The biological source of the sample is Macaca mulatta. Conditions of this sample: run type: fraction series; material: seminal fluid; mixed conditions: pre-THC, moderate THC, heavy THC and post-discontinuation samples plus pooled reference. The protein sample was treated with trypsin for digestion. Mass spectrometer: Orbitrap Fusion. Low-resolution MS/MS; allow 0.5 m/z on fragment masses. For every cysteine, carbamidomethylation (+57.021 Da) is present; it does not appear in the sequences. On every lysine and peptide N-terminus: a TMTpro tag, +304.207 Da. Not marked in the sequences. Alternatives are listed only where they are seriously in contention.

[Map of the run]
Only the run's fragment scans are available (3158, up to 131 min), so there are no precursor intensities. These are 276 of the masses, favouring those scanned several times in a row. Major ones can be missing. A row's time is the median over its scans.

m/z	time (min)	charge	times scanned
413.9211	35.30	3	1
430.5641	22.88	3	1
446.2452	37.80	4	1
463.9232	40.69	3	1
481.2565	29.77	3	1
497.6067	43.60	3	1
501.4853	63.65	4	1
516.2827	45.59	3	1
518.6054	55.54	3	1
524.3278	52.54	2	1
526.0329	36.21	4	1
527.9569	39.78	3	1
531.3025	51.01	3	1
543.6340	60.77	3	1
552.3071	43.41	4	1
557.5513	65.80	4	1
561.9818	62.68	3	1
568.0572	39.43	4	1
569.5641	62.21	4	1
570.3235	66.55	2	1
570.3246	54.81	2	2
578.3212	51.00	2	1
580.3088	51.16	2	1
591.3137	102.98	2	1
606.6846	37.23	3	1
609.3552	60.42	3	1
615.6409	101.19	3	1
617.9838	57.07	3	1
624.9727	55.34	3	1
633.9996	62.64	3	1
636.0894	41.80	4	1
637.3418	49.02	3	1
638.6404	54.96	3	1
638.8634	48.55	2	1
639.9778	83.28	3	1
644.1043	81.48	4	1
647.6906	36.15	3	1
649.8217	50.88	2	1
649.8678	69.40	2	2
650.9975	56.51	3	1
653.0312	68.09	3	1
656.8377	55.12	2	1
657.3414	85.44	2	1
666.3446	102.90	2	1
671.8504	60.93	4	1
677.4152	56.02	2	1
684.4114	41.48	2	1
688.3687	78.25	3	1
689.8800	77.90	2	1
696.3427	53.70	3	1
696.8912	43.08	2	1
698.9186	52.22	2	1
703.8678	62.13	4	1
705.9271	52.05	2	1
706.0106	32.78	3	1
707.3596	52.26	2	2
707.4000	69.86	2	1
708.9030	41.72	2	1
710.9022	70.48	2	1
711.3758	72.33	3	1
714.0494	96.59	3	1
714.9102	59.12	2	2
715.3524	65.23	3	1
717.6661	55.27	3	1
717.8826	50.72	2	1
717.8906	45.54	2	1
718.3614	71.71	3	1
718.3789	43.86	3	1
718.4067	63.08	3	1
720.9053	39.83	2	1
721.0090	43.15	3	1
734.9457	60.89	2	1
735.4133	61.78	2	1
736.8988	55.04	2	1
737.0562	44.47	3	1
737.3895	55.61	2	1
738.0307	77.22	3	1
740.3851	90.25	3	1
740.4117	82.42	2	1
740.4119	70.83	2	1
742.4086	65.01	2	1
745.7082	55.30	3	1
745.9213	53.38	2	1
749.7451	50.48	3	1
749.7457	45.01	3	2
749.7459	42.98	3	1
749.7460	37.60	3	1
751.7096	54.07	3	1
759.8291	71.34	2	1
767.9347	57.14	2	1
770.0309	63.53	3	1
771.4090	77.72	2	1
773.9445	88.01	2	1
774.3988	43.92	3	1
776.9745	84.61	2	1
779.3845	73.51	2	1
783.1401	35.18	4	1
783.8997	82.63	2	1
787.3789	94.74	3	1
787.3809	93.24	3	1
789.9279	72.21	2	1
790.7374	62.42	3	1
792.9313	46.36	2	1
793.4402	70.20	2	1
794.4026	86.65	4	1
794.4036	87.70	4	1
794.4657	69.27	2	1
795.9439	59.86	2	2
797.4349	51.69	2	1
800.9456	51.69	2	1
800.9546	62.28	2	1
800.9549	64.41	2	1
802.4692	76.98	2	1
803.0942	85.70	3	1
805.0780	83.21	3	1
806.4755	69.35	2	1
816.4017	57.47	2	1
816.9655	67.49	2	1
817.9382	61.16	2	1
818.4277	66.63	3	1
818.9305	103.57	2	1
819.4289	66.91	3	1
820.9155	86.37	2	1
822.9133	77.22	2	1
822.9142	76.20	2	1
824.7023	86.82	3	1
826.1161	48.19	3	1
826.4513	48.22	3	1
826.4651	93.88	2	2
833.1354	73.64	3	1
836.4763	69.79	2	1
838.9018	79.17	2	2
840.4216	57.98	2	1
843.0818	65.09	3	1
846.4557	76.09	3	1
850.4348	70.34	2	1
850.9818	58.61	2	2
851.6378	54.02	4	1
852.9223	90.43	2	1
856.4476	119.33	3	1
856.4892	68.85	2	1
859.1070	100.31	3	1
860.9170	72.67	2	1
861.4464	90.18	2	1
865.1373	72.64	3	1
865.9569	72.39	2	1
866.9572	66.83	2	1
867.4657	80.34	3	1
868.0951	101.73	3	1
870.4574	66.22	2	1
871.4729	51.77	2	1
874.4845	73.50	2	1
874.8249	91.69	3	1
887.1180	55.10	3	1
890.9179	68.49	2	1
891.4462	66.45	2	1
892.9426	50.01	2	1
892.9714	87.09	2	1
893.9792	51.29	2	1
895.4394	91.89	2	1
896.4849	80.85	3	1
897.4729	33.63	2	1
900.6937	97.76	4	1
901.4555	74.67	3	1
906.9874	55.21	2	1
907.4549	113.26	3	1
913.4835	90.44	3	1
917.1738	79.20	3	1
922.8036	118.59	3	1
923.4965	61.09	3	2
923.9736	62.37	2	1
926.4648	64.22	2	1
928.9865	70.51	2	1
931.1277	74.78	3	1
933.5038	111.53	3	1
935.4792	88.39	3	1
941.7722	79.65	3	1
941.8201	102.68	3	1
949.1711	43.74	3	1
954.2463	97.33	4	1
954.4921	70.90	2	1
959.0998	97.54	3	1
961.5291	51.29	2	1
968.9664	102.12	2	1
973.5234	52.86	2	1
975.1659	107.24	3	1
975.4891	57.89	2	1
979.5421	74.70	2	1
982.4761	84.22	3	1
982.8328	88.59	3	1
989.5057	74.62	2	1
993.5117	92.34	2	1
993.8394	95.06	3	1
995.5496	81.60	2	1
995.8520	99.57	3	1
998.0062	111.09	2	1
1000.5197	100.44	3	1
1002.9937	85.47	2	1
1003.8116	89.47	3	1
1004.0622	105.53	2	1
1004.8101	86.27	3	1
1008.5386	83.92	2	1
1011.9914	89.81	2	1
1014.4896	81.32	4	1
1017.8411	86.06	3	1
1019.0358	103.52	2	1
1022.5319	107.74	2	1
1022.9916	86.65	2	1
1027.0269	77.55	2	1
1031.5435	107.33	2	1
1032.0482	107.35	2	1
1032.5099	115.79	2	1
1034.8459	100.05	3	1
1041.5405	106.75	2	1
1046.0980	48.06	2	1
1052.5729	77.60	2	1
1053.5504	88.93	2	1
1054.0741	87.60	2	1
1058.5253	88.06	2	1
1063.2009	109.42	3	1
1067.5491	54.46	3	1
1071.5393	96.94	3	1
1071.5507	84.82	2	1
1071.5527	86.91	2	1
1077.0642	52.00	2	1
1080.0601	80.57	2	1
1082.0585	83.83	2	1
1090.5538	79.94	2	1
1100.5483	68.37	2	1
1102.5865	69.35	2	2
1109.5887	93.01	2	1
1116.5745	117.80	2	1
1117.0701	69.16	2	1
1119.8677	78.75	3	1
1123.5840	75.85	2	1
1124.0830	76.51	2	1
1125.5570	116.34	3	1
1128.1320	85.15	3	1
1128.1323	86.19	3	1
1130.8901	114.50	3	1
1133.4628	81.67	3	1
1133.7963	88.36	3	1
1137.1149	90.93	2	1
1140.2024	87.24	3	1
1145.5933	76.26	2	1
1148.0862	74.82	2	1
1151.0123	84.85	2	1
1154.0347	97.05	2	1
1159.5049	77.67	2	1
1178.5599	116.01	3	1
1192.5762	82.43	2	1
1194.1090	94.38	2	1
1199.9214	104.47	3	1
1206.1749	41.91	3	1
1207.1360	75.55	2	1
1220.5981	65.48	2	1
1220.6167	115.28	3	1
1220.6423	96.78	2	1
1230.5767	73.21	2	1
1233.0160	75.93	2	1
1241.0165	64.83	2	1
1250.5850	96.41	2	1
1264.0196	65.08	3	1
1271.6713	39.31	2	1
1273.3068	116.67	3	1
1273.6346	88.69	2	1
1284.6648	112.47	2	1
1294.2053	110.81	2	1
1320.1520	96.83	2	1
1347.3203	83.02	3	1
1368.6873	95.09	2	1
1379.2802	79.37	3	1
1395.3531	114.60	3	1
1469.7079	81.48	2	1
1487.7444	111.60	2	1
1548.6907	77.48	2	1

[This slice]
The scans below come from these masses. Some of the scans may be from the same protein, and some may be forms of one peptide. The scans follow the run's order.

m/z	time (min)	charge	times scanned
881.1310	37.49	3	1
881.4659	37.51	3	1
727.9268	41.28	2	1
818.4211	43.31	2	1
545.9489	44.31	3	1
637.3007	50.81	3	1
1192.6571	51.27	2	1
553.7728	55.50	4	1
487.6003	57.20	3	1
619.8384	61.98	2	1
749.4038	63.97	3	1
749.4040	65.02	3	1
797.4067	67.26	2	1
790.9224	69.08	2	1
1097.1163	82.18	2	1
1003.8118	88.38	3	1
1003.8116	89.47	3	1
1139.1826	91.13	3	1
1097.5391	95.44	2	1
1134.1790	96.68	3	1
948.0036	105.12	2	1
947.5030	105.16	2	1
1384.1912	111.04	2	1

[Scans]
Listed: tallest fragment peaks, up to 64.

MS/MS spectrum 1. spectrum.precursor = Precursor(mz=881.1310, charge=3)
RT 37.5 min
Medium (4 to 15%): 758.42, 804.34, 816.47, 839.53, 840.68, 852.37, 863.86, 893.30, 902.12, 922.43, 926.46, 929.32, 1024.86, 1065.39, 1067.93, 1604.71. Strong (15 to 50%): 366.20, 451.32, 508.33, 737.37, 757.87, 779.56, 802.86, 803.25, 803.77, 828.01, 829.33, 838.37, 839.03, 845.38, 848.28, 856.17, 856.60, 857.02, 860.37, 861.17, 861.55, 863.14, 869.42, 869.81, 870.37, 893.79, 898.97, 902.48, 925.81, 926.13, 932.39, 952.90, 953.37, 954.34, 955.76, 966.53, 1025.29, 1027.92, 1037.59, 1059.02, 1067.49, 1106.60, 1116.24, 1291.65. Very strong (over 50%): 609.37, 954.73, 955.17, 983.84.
Candidate peptides:
- AAQQAASSSGQGQQAQTQTGK (very strong, 99%)
Protein: Casein kinase I isoform alpha (EGK_09249, A0A8J8YKA8)
Identified fragments:
609.37,y3
838.37,y5 or b15^2
1067.49,b19^2
508.33,y2
802.86,b14^2 or y13-H2O^2
845.38,b6
932.39,b7
829.33,b15-H2O^2
1291.65,b11
966.53,y6
1037.59,y7
737.37,y4
902.48,b16^2
898.97,y15^2
952.90,b17^2
1106.60,b9
451.32,y1
1604.71,b14

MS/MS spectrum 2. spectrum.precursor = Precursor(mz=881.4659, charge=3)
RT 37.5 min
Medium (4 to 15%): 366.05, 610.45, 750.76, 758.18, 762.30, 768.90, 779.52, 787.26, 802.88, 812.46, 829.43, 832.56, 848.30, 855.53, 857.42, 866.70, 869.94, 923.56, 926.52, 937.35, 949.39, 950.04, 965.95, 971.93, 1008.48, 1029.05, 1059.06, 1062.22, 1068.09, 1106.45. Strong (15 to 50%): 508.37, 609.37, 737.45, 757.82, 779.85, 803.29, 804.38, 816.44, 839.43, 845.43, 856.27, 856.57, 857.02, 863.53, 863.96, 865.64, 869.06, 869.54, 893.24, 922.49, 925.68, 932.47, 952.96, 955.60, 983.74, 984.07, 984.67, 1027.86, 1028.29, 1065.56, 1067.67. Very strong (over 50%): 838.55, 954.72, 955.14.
Candidate peptides:
- AAQQAASSSGQGQQAQTQTGK as its M+1 isotope (strong, 90%)
Protein: Casein kinase I isoform alpha (EGK_09249, A0A8J8YKA8)
Identified fragments:
838.55,y5 or b15^2
609.37,y3
508.37,y2
1067.67,b19^2
845.43,b6
932.47,b7
737.45,y4
952.96,b17^2
855.53,y14^2
610.45,y3 13C
1106.45,b9
802.88,b14^2 or y13-H2O^2

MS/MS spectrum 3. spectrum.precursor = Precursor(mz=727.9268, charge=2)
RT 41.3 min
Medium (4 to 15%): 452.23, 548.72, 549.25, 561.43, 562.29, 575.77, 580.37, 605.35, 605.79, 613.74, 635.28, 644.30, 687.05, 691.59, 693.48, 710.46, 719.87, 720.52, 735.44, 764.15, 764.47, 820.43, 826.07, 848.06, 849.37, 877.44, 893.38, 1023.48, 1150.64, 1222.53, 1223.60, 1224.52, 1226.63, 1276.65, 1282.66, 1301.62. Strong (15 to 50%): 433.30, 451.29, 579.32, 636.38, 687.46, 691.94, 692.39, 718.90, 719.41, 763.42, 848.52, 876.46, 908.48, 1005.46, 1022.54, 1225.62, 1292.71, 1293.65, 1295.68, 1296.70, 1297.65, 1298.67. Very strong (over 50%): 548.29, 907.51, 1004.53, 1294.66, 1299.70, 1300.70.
Candidate peptides:
- QDSQLQK (very strong, 99%)
Protein: Zinc-alpha-2-glycoprotein (AZGP1, F6YWS9)
Identified fragments:
907.51,y5
548.29,b2
1004.53,b6
451.29,y1
579.32,y2
1022.54,y6
876.46,b5
692.39,y3
718.90,precursor-H2O^2
763.42,b4
908.48,y5 13C
433.30,b1
1005.46,b6 13C
562.29,y2-NH3
1023.48,y6 13C
635.28,b3
877.44,b5 13C
693.48,y3 13C
580.37,y2 13C
820.43,y4
452.23,y1 13C
561.43,y2-H2O
735.44,a4

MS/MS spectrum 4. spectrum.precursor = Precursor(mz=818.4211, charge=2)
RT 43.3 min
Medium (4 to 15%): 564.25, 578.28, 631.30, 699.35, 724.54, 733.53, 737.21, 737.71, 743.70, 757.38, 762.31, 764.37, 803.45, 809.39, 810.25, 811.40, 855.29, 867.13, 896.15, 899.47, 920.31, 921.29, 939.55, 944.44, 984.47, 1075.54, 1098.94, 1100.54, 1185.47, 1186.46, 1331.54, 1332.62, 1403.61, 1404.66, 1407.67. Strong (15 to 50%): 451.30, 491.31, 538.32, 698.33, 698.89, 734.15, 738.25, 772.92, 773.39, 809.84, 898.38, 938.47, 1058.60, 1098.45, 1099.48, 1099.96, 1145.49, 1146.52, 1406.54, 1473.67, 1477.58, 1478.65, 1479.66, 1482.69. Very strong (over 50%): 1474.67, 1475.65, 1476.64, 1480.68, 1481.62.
Candidate peptides:
- GESCSLCSK (very strong, 99%)
Protein: GLIPR1 like 1 (GLIPR1L1, F7BL97)
Identified fragments:
1145.49,y7
698.33,y3
538.32,y2
938.47,b6
451.30,y1
1146.52,y7 13C
738.25,b4
491.31,b2
1058.60,y6
1098.45,b7
898.38,y5
578.28,b3
809.39,precursor-H2O^2
899.47,y5 13C
939.55,b6 13C
811.40,y4
1185.47,b8

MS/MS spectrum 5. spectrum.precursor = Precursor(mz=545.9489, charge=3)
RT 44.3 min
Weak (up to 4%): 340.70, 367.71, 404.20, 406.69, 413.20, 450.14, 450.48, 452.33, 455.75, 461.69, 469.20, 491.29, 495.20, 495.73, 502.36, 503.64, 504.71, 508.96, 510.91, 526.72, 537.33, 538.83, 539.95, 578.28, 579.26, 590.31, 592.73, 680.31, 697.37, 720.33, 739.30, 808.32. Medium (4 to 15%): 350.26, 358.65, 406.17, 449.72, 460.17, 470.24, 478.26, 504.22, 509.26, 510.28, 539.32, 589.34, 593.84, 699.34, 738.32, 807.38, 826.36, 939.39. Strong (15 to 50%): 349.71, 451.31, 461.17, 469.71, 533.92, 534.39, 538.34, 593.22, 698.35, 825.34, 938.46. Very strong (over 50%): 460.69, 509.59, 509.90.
Same neutral mass as scan 4, at another charge. The peaks in common include that scan's b2, b3, b4, b6, y1, y2 and y3.
Candidate peptides:
- GESCSLCSK (very strong, 99%)
Protein: GLIPR1 like 1 (GLIPR1L1, F7BL97)
Identified fragments:
460.69,b6-H2O^2
538.34,y2
698.35,y3
469.71,b6^2
451.31,y1
938.46,b6
349.71,y3^2
593.22,b8^2
825.34,b5
807.38,b5-H2O
699.34,y3 13C
939.39,b6 13C
738.32,b4
406.17,y4^2
826.36,b5 13C
449.72,y5^2
452.33,y1 13C
413.20,b5^2
808.32,b5-H2O 13C
680.31,y3-H2O
578.28,b3
720.33,b4-H2O
491.29,b2
739.30,b4 13C

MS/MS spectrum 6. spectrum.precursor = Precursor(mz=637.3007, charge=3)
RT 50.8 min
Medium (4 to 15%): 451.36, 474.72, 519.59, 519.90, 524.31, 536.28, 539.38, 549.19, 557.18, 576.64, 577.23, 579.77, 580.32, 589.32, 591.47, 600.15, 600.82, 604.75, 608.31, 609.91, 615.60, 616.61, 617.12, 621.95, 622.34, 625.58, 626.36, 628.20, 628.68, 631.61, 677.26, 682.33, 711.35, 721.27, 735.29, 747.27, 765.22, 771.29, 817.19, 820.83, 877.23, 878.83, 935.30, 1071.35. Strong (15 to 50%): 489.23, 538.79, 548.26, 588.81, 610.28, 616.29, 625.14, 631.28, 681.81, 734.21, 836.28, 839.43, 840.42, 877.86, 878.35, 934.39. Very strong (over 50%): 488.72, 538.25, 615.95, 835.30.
Candidate peptides:
- SGVYQHVTGEMM[Oxidation]GGH (moderate, 80%)
- SGVYQHVTGEM[Oxidation]MGGH (very weak, 20%)
Too few site-determining ions to place the modification firmly.
Protein: Cathepsin B (CTSB, A0A5F7ZQG5)
Identified fragments (first sequence):
538.25,b7^2
488.72,b6^2
835.30,y8
839.43,b5
588.81,b8^2
734.21,y7
934.39,y9
548.26,y5 or b3
877.86,b14^2
840.42,b5 13C
836.28,y8 13C
681.81,y12^2 or b10^2
631.28,precursor-H2O^3
536.28,y10^2
935.30,y9 13C
735.29,y7 13C
711.35,b4
579.77,b8-H2O^2
747.27,b11^2
677.26,y6
600.15,y11^2
1071.35,y10
820.83,b12^2
608.31,b9-H2O^2

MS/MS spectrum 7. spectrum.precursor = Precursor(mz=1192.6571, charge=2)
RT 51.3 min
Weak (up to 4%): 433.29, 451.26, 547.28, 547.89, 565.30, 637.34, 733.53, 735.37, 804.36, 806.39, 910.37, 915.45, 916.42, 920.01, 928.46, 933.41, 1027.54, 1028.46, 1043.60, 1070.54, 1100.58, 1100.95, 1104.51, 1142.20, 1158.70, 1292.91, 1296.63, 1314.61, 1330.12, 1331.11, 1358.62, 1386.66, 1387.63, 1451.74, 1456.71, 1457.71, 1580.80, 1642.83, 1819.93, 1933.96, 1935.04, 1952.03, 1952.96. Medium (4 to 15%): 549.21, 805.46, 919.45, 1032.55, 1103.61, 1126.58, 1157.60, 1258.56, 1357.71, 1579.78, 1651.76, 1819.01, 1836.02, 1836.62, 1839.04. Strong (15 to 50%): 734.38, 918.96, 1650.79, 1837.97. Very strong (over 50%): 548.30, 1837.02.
Candidate peptides:
- QDPPSVVVTSHQAPGEK (very strong, 99%)
Protein: Zinc-alpha-2-glycoprotein (AZGP1, F6YWS9)
Identified fragments:
1837.02,y15
548.30,b2
1837.97,y15 13C
734.38,y4
1650.79,b13
918.96,y15^2
805.46,y5
1651.76,b13 13C
1579.78,b12
1258.56,y9
549.21,b2 13C
1357.71,y10
1157.60,y8
1819.01,y15-H2O
1126.58,b8
735.37,y4 13C
1456.71,y11
1027.54,b7
928.46,b6
1642.83,y13
1070.54,y7
1952.03,y16
933.41,y6
451.26,y1
916.42,y6-NH3
1580.80,b12 13C
1451.74,b11
910.37,b6-H2O
1358.62,y10 13C
1028.46,b7 13C
806.39,y5 13C
1457.71,y11 13C
1952.96,y16 13C
637.34,y3
1296.63,b10-H2O
1158.70,y8 13C

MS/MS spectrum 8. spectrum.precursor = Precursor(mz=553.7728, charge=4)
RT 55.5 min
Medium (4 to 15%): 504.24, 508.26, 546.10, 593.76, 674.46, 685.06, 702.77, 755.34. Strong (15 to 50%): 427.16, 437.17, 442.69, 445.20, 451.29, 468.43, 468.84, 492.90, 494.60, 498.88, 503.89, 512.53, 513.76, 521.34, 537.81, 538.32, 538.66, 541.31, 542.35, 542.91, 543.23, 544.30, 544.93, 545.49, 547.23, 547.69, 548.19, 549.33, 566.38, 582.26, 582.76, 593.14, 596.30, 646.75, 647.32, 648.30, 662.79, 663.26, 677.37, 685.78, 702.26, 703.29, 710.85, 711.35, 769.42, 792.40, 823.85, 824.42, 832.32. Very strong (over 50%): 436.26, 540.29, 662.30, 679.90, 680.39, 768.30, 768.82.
Candidate peptides:
- MLQDQEHHWYLHDR (very strong, 99%)
Protein: Serpin family A member 4 (SERPINA4, A0A5F7ZU91)
Identified fragments:
436.26,b1
768.30,y11^2
662.30,b8^2
540.29,y4
427.16,y3
703.29,y5
521.34,a2
582.26,y8^2
792.40,b4
646.75,y9^2
710.85,y10^2
541.31,y4 13C
677.37,b3
832.32,y12^2
437.17,b1 13C
593.76,b7^2
755.34,b9^2

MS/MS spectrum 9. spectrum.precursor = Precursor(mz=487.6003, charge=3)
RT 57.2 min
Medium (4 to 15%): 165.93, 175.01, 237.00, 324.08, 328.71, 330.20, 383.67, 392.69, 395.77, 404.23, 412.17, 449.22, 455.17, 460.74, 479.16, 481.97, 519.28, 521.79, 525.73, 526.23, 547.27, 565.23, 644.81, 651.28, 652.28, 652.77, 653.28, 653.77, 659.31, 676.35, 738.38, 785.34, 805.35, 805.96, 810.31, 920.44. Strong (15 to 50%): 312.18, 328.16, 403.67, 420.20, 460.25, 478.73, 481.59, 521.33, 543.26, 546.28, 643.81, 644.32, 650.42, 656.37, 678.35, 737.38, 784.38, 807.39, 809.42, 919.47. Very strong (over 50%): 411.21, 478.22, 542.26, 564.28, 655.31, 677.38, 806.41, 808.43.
Candidate peptides:
- DGSLELMVHR (very strong, 99%)
Protein: Alpha-mannosidase (WDR83OS, F7BW43)
Identified fragments:
542.26,y4
806.41,b5
655.31,y5
677.38,b4
411.21,y3
564.28,b3
807.39,b5 13C
543.26,y4 13C
521.33,y9^2
643.81,b9^2
919.47,b6
784.38,y6
481.59,precursor-H2O^3
546.28,b3-H2O
460.25,b6^2
656.37,y5 13C
403.67,b5^2
312.18,y2
678.35,b4 13C
328.16,y5^2
420.20,b1
412.17,y3 13C
392.69,y6^2
565.23,b3 13C
525.73,b7^2
383.67,y6-H2O^2
785.34,y6 13C
920.44,b6 13C
547.27,b3-H2O 13C
659.31,b4-H2O
175.01,y1

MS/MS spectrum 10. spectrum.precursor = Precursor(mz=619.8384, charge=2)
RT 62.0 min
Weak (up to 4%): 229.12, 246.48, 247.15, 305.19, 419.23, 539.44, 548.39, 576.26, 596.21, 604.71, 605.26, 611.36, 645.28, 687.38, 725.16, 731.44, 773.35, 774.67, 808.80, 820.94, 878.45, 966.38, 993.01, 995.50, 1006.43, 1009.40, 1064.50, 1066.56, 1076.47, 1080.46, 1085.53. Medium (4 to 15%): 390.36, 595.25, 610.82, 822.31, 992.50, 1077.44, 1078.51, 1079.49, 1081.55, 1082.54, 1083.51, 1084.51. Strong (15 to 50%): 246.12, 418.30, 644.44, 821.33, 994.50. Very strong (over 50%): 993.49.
Candidate peptides:
- LPESFDAR (very strong, 99%)
Protein: Cathepsin B (CTSB, A0A5F7ZQG5)
Identified fragments:
993.49,b6
821.33,y7
418.30,b1
246.12,y2
994.50,b6 13C
644.44,b3
595.25,y5
822.31,y7 13C
390.36,a1
610.82,precursor-H2O^2
1064.50,b7
731.44,b4
419.23,b1 13C
878.45,b5
645.28,b3 13C
596.21,y5 13C

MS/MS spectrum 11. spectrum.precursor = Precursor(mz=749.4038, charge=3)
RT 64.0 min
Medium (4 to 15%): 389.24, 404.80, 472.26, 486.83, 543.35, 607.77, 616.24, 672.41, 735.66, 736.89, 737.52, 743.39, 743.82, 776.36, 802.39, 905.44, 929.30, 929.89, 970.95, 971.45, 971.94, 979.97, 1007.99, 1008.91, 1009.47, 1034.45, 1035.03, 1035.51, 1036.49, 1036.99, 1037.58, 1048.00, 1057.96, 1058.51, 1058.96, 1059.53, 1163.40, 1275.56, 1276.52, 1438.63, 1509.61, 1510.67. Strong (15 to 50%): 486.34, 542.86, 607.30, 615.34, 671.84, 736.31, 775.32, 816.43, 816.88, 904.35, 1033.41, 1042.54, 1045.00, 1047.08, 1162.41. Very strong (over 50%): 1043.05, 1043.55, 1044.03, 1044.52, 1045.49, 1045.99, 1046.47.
Candidate peptides:
- KAYLEEECPETLR (very strong, 99%)
Protein: Zinc-alpha-2-glycoprotein (AZGP1, F6YWS9)
Identified fragments:
816.43,b8^2
736.31,b7^2
607.30,b5^2
671.84,b6^2
775.32,y6
486.34,b3^2
542.86,b4^2
1033.41,y8
904.35,y7
1162.41,y9
615.34,y5
929.30,b10^2
1034.45,y8 13C
1275.56,y10
1509.61,y12
1438.63,y11
743.39,precursor-H2O^3
776.36,y6 13C
970.95,b11-H2O^2
404.80,b2^2
1510.67,y12 13C
1163.40,y9 13C
616.24,y5 13C
737.52,b1
389.24,y3
979.97,b11^2
905.44,y7 13C
1276.52,y10 13C
1036.99,b12^2

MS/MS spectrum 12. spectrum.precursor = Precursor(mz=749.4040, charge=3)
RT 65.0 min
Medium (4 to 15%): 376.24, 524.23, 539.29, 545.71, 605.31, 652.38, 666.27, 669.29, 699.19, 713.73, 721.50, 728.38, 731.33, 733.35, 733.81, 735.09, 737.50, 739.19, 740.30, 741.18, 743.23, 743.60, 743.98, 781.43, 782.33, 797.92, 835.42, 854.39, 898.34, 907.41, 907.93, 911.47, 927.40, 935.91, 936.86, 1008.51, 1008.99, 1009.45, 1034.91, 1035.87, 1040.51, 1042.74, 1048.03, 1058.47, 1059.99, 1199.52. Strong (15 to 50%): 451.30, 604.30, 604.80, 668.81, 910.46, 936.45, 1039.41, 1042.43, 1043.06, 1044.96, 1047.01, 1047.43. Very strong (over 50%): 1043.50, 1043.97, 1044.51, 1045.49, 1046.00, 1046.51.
Candidate peptides:
- AYLEEECPETLRK (very strong, 99%)
Protein: Zinc-alpha-2-glycoprotein (AZGP1, F6YWS9)
Identified fragments:
604.30,y7^2
668.81,y8^2
1039.41,b6
910.46,b5
451.30,y1
936.45,y12^2
733.35,y9^2
652.38,b3
781.43,b4
743.60,precursor-H2O^3
854.39,y11^2
1199.52,b7
1040.51,b6 13C
524.23,y6^2
376.24,b1
782.33,b4 13C
898.34,b12^2
539.29,b2
911.47,b5 13C
797.92,y10^2

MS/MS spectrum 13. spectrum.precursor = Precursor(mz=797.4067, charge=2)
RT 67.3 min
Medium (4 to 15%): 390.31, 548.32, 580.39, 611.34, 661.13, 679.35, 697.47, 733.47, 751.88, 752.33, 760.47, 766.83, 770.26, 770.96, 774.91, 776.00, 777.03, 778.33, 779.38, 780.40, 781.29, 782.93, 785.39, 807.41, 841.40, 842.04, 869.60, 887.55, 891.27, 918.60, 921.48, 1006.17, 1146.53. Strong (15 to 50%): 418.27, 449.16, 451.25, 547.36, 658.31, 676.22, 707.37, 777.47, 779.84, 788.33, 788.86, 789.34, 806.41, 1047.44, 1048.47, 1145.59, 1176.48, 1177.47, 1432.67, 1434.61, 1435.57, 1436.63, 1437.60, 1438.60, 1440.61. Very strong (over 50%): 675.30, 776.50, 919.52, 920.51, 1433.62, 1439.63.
Candidate peptides:
- IECVLPENCR (very strong, 99%)
Protein: Regucalcin (RGN, F7CQV0)
Identified fragments:
919.52,b5
675.30,y5
920.51,b5 13C
1176.48,y9
676.22,y5 13C
1177.47,y9 13C
788.86,precursor-H2O^2
806.41,b4
1047.44,y8
418.27,b1
547.36,b2
449.16,y3
707.37,b3
1145.59,b7
1048.47,y8 13C
1146.53,b7 13C
807.41,b4 13C
548.32,b2 13C
390.31,a1
887.55,y7
679.35,a3
869.60,y7-H2O

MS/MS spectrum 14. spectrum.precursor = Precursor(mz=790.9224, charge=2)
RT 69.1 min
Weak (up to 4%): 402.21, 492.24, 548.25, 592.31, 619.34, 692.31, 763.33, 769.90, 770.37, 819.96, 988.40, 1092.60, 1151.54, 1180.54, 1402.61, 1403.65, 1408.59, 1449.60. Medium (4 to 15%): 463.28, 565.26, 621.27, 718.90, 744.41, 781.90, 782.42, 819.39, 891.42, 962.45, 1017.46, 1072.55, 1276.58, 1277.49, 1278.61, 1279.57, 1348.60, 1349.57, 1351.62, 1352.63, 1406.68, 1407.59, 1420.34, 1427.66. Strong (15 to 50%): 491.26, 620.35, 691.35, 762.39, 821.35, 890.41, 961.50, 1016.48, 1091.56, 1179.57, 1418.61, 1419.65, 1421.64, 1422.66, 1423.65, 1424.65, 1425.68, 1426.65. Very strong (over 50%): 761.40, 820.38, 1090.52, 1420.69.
Candidate peptides:
- WEAEPVYVQR (very strong, 99%)
Protein: Zinc-alpha-2-glycoprotein (AZGP1, F6YWS9)
Identified fragments:
761.40,y6
820.38,b4
1090.52,y9
961.50,y8
620.35,b2
491.26,b1
1016.48,b6
691.35,b3
762.39,y6 13C
821.35,b4 13C
890.41,y7
1179.57,b7
1091.56,y9 13C
1278.61,b8
962.45,y8 13C
1406.68,b9
463.28,a1
565.26,y4
1407.59,b9 13C
1017.46,b6 13C
621.27,b2 13C
781.90,precursor-H2O^2
744.41,y6-NH3
1279.57,b8 13C
1072.55,y9-H2O
891.42,y7 13C
1180.54,b7 13C
548.25,y4-NH3
592.31,a2
692.31,b3 13C
492.24,b1 13C
402.21,y3
1151.54,a7

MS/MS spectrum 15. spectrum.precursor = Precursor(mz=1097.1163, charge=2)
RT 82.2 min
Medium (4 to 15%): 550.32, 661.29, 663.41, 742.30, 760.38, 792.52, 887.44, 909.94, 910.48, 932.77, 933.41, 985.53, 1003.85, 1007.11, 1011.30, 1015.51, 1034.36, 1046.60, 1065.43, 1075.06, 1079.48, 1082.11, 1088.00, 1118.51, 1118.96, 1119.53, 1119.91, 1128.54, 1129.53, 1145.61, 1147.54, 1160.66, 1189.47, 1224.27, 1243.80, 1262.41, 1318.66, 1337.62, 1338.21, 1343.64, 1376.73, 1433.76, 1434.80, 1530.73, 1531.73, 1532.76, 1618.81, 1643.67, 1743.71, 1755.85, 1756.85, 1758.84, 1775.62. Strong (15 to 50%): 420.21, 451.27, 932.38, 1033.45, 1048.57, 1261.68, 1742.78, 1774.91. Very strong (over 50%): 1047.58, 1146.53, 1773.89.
Candidate peptides:
- DPGSVGDTIPSAELVK (very strong, 99%)
Protein: Proteasome activator complex subunit 4 (PSME4, H9ET09)
Identified fragments:
1047.58,y7
1773.89,y15
1146.53,b9
1774.91,y15 13C
420.21,b1
1742.78,b15
1261.68,y9
932.38,b7
1048.57,y7 13C
451.27,y1
1033.45,b8
1128.54,b9-H2O
1433.76,y11
1530.73,b13
1743.71,b15 13C
1147.54,b9 13C
760.38,b5
1531.73,b13 13C
663.41,y3
661.29,b4
1434.80,y11 13C
550.32,y2
1034.36,b8 13C
1160.66,y8
1643.67,b14
792.52,y4
1755.85,y15-H2O
1015.51,b8-H2O
742.30,b5-H2O
887.44,y15^2
1118.51,a9
1243.80,y9-H2O
1376.73,y10
1088.00,precursor-H2O^2

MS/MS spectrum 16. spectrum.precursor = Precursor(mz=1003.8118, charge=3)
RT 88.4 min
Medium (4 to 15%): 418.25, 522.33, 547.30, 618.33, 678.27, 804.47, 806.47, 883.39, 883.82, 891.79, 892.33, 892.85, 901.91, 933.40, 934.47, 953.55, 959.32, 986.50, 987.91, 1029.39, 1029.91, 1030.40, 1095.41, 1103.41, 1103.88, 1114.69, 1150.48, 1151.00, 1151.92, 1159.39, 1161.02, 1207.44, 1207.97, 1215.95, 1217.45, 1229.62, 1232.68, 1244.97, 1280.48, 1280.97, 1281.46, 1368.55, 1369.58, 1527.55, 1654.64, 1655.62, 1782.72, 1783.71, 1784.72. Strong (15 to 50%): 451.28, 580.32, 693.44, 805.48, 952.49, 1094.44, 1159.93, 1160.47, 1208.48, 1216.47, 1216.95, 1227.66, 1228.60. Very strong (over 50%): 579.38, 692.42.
Candidate peptides:
- LEAGEECDCGTQQN[Deamidated]CFLLGAK (moderate, 80%)
- LEAGEECDCGTQ[Deamidated]QNCFLLGAK (very weak, 5%)
- LEAGEECDCGTQQ[Deamidated]NCFLLGAK (very weak, 5%)
Too few site-determining ions to place the modification firmly.
Protein: Disintegrin and metalloproteinase domain-containing protein 2 (ADAM2, F7HJK0)
Identified fragments (first sequence):
579.38,y3
692.42,y4
1159.93,b17^2
1216.47,b18^2
580.32,y3 13C
805.48,y5
1208.48,b8
451.28,y1
952.49,y6
1227.66,y8
693.44,y4 13C
1228.60,y8 13C
1280.48,b20^2
1654.64,b12
1103.88,y16^2
1655.62,b12 13C
547.30,b2
933.40,b6
1030.40,y15-NH3^2 or y15-H2O^2
804.47,b5
1029.39,b15^2
806.47,y5 13C
618.33,b3
1368.55,b9
1782.72,b13
522.33,y2
1244.97,b19^2
678.27,y9^2
418.25,b1
953.55,y6 13C
1150.48,b17-H2O^2
959.32,y14^2
891.79,b13^2
1369.58,b9 13C
901.91,y13^2

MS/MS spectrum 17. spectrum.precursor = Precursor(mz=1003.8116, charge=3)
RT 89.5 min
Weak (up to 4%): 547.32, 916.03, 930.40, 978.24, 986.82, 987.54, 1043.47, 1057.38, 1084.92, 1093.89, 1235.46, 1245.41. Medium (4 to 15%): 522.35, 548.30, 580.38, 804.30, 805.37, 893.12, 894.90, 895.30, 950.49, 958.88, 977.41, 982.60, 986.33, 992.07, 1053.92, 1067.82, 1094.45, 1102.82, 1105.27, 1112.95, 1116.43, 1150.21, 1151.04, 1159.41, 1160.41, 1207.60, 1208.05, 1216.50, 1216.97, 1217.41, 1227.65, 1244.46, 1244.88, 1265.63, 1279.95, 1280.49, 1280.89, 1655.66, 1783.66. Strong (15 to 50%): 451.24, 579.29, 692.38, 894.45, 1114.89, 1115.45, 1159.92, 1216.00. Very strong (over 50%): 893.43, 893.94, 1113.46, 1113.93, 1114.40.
Candidate peptides:
- LEAGEECDCGTQQN[Deamidated]CFLLGAK (weak, 55%)
- LEAGEECDCGTQ[Deamidated]QNCFLLGAK (very weak, 30%)
- LEAGEECDCGTQQ[Deamidated]NCFLLGAK (very weak, 5%)
Too few site-determining ions to place the modification firmly.
Protein: Disintegrin and metalloproteinase domain-containing protein 2 (ADAM2, F7HJK0)
Identified fragments (first sequence):
579.29,y3
1159.92,b17^2
451.24,y1
1216.00,b18^2
692.38,y4
580.38,y3 13C
1102.82,b16^2
522.35,y2
805.37,y5
1244.46,b19^2
1279.95,b20^2
1227.65,y8
804.30,b5
958.88,y14^2
1235.46,b19-H2O^2
547.32,b2
1093.89,b16-H2O^2

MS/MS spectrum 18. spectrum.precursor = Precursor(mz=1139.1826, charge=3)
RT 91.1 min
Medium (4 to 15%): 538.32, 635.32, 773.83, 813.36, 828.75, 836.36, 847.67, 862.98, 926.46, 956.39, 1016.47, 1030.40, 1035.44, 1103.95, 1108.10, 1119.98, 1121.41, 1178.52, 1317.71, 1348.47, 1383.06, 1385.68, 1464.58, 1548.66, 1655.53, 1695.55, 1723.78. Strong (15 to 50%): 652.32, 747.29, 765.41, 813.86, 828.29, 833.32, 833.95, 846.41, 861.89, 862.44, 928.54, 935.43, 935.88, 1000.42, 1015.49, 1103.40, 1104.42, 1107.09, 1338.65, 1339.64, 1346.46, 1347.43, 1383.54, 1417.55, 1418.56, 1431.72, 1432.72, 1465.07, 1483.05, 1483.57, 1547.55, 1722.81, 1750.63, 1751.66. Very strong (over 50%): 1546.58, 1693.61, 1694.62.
Candidate peptides:
- QCM[Oxidation]DTFGGEAEFGPTECYSYLNSK (very strong, 99%)
Protein: Disintegrin and metalloproteinase domain-containing protein 2 (ADAM2, F7HJK0)
Identified fragments:
1693.61,b12
1546.58,b11
1694.62,b12 13C
765.41,y4
861.89,y12^2
1338.65,y8
935.43,y13^2
652.32,y3
1346.46,b9
1103.40,b6
1417.55,b10
1750.63,b13
1015.49,y6
1547.55,b11 13C
1418.56,b10 13C
928.54,y5
1722.81,y12
833.32,y11^2
1347.43,b9 13C
1483.05,b23^2 or y23-H2O^2
1000.42,y14^2
1339.64,y8 13C
1751.66,b13 13C
538.32,y2
926.46,y13-H2O^2
1016.47,y6 13C
1383.06,b21^2
1723.78,y12 13C
1178.52,y7
1035.44,y15^2
956.39,b5
635.32,y3-NH3
1030.40,b16-H2O^2

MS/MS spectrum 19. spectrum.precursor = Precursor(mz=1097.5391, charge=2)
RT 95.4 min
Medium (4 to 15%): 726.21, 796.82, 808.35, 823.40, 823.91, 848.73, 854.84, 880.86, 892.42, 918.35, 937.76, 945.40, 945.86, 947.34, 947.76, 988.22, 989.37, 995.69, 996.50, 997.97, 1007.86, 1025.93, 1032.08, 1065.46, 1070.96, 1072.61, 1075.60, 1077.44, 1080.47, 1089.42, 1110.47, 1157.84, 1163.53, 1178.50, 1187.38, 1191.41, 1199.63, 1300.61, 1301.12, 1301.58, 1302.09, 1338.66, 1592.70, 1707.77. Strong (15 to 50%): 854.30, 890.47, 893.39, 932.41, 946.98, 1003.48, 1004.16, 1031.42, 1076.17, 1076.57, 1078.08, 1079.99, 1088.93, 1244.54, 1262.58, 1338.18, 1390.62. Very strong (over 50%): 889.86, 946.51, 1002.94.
Candidate peptides: no confident match

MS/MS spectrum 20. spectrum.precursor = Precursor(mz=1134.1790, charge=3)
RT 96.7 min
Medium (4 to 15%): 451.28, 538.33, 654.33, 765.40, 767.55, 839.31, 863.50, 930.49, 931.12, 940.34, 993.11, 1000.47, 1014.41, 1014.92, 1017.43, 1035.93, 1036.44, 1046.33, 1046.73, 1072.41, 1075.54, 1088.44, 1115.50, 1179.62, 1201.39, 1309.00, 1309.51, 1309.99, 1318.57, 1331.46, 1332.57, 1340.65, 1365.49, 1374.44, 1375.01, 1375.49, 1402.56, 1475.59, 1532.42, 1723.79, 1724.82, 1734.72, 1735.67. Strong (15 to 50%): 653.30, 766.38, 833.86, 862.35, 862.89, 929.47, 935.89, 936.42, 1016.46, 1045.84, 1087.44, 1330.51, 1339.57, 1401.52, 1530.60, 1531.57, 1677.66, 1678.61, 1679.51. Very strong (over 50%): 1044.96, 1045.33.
Compared with scan 18, the neutral mass is about 15.01 Da lighter. Shared peaks include scan 18's y2, y12^2, y13^2 and y14^2.
Candidate peptides:
- QCMDTFGGEAEFGPTECYSYLN[Deamidated]SK (very strong, 98%)
Protein: Disintegrin and metalloproteinase domain-containing protein 2 (ADAM2, F7HJK0)
Identified fragments:
1677.66,b12
1530.60,b11
766.38,y4
1678.61,b12 13C
653.30,y3
862.35,y12^2
1330.51,b9
935.89,y13^2
1531.57,b11 13C
1016.46,y6
1339.57,y8
1087.44,b6
833.86,y11^2
1401.52,b10
929.47,y5
1735.67,b13 13C
654.33,y3 13C
1734.72,b13
1331.46,b9 13C
1723.79,y12
1374.44,b21^2
1088.44,b6 13C
1036.44,y15^2
451.28,y1
1309.00,b20-H2O^2
538.33,y2
940.34,b5
1179.62,y7
1000.47,y14^2
1402.56,b10 13C
767.55,y4 13C
930.49,y5 13C
1017.43,y6 13C
839.31,b4
1201.39,b8
1340.65,y8 13C
1724.82,y12 13C
1365.49,b21-H2O^2

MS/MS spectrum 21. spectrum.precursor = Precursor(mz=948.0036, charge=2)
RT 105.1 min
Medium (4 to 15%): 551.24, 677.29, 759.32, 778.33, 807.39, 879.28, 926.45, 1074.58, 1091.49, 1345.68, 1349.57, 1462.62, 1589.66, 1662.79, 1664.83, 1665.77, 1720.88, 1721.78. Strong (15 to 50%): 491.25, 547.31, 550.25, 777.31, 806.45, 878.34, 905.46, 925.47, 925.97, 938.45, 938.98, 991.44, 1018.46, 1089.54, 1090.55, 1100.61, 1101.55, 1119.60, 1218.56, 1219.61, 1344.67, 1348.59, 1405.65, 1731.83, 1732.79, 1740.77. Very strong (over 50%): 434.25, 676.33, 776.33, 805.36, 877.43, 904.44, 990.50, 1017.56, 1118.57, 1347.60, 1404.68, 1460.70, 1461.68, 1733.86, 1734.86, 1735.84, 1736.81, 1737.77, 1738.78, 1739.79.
Candidate peptides:
- EIEEVLTPEMLMR as its M+1 isotope (very strong, 99%)
Protein: Serpin family A member 4 (SERPINA4, A0A5F7ZU91)
Identified fragments:
776.33,y6
1118.57,b7
904.44,b5
1017.56,b6
805.36,b4
1461.68,y12 13C
990.50,y8
1460.70,y12
877.43,y7
1347.60,y11
434.25,b1
676.33,b3
777.31,y6 13C
1119.60,b7 13C
1089.54,y9
1348.59,y11 13C
1018.46,b6 13C
1218.56,y10
991.44,y8 13C
905.46,b5 13C
1219.61,y10 13C
550.25,y4
1100.61,b7-H2O
1090.55,y9 13C
547.31,b2
878.34,y7 13C
806.45,b4 13C
1344.67,b9
1101.55,b7-H2O 13C
938.45,precursor-H2O^2
677.29,b3 13C
759.32,y6-NH3
551.24,y4 13C
1345.68,b9 13C

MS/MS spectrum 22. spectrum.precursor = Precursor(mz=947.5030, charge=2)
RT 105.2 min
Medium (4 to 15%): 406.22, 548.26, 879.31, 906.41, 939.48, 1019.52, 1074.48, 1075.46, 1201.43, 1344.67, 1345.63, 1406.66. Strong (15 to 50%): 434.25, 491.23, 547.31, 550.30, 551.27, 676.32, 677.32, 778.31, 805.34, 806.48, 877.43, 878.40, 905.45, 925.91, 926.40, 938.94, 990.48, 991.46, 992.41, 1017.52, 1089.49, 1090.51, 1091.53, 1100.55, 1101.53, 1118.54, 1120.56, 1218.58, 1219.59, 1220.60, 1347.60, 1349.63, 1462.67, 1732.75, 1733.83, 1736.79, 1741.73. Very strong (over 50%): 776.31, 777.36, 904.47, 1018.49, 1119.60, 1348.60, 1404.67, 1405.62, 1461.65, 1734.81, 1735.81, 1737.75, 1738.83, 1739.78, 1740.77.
Candidate peptides:
- EIEEVLTPEMLMR (very strong, 99%)
Protein: Serpin family A member 4 (SERPINA4, A0A5F7ZU91)
Identified fragments:
776.31,y6
904.47,b5
434.25,b1
805.34,b4
1017.52,b6
1118.54,b7
676.32,b3
877.43,y7
550.30,y4
990.48,y8
547.31,b2
677.32,b3 13C
1089.49,y9
1100.55,b7-H2O
1347.60,y11
1218.58,y10
551.27,y4 13C
939.48,precursor-NH3^2
548.26,b2 13C
406.22,a1
1344.67,b9

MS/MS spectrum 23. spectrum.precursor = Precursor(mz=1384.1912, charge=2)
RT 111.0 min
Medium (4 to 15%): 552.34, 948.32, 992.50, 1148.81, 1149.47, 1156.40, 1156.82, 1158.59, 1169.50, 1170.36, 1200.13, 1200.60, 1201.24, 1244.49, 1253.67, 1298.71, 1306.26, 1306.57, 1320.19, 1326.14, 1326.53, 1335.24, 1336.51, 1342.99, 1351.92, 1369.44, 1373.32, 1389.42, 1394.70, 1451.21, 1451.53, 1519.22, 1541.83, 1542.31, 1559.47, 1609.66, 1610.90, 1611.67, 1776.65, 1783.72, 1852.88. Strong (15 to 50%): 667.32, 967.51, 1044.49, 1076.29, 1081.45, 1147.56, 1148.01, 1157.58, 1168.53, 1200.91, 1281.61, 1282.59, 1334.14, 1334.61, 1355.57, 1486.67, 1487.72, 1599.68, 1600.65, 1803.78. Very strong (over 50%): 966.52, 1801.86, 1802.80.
Candidate peptides:
- GYFNEELSEILSDPSDDTK (very strong, 99%)
Protein: Desmoplakin (DSP, I0FGG7)
Identified fragments:
966.52,y6
1802.80,b13 13C
1801.86,b13
967.51,y6 13C
1486.67,b10
1281.61,y9
1355.57,b9-H2O
1599.68,b11
1600.65,b11 13C
667.32,y3
1081.45,y7
1487.72,b10 13C
1282.59,y9 13C
1157.58,b7
1168.53,y8
1044.49,b6
1158.59,b7 13C
552.34,y2
1852.88,y14
1244.49,b8
1169.50,y8 13C
1394.70,y10

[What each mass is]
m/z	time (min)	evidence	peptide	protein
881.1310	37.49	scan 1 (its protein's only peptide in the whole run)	AAQQAASSSGQGQQAQTQTGK	Casein kinase I isoform alpha (A0A8J8YKA8) (rests on one peptide)
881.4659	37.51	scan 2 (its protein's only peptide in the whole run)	AAQQAASSSGQGQQAQTQTGK as its M+1 isotope	Casein kinase I isoform alpha (A0A8J8YKA8) (rests on one peptide)
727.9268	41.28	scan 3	QDSQLQK	AZGP1
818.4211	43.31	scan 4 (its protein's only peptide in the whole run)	GESCSLCSK	GLIPR1L1 (rests on one peptide)
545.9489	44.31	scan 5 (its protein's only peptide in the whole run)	GESCSLCSK	GLIPR1L1 (rests on one peptide)
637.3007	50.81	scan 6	SGVYQHVTGEMM[Oxidation]GGH (site uncertain)	CTSB
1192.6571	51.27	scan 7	QDPPSVVVTSHQAPGEK	AZGP1
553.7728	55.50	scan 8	MLQDQEHHWYLHDR	SERPINA4
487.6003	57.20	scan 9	DGSLELMVHR	WDR83OS
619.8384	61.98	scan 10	LPESFDAR	CTSB
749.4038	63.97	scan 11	KAYLEEECPETLR	AZGP1
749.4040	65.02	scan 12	AYLEEECPETLRK	AZGP1
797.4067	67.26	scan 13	IECVLPENCR	RGN
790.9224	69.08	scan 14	WEAEPVYVQR	AZGP1
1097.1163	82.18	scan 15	DPGSVGDTIPSAELVK	PSME4
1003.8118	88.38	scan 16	LEAGEECDCGTQQN[Deamidated]CFLLGAK (site uncertain)	ADAM2
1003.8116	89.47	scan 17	LEAGEECDCGTQQN[Deamidated]CFLLGAK (site uncertain)	ADAM2
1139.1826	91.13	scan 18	QCM[Oxidation]DTFGGEAEFGPTECYSYLNSK	ADAM2
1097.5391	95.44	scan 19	unassigned	-
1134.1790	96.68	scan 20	QCMDTFGGEAEFGPTECYSYLN[Deamidated]SK	ADAM2
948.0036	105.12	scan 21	EIEEVLTPEMLMR as its M+1 isotope	SERPINA4
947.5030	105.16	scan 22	EIEEVLTPEMLMR	SERPINA4
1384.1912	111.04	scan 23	GYFNEELSEILSDPSDDTK	DSP

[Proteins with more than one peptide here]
- Scans 3, 7, 11, 12 and 14: 5 peptides of Zinc-alpha-2-glycoprotein (AZGP1, F6YWS9). These scans cover residues 85-91, 168-177, 179-192 and 204-220 of its 322 residues.
- Scans 6 and 10: 2 peptides of Cathepsin B (CTSB, A0A5F7ZQG5). These scans cover residues 80-87 and 264-278 of its 453 residues.
- Scans 8, 21 and 22: 2 peptides of Serpin family A member 4 (SERPINA4, A0A5F7ZU91). These scans cover residues 246-259 and 288-300 of its 427 residues.
- Scans 16, 17, 18 and 20: 2 peptides of Disintegrin and metalloproteinase domain-containing protein 2 (ADAM2, F7HJK0). These scans cover residues 392-412 and 495-518 of its 735 residues.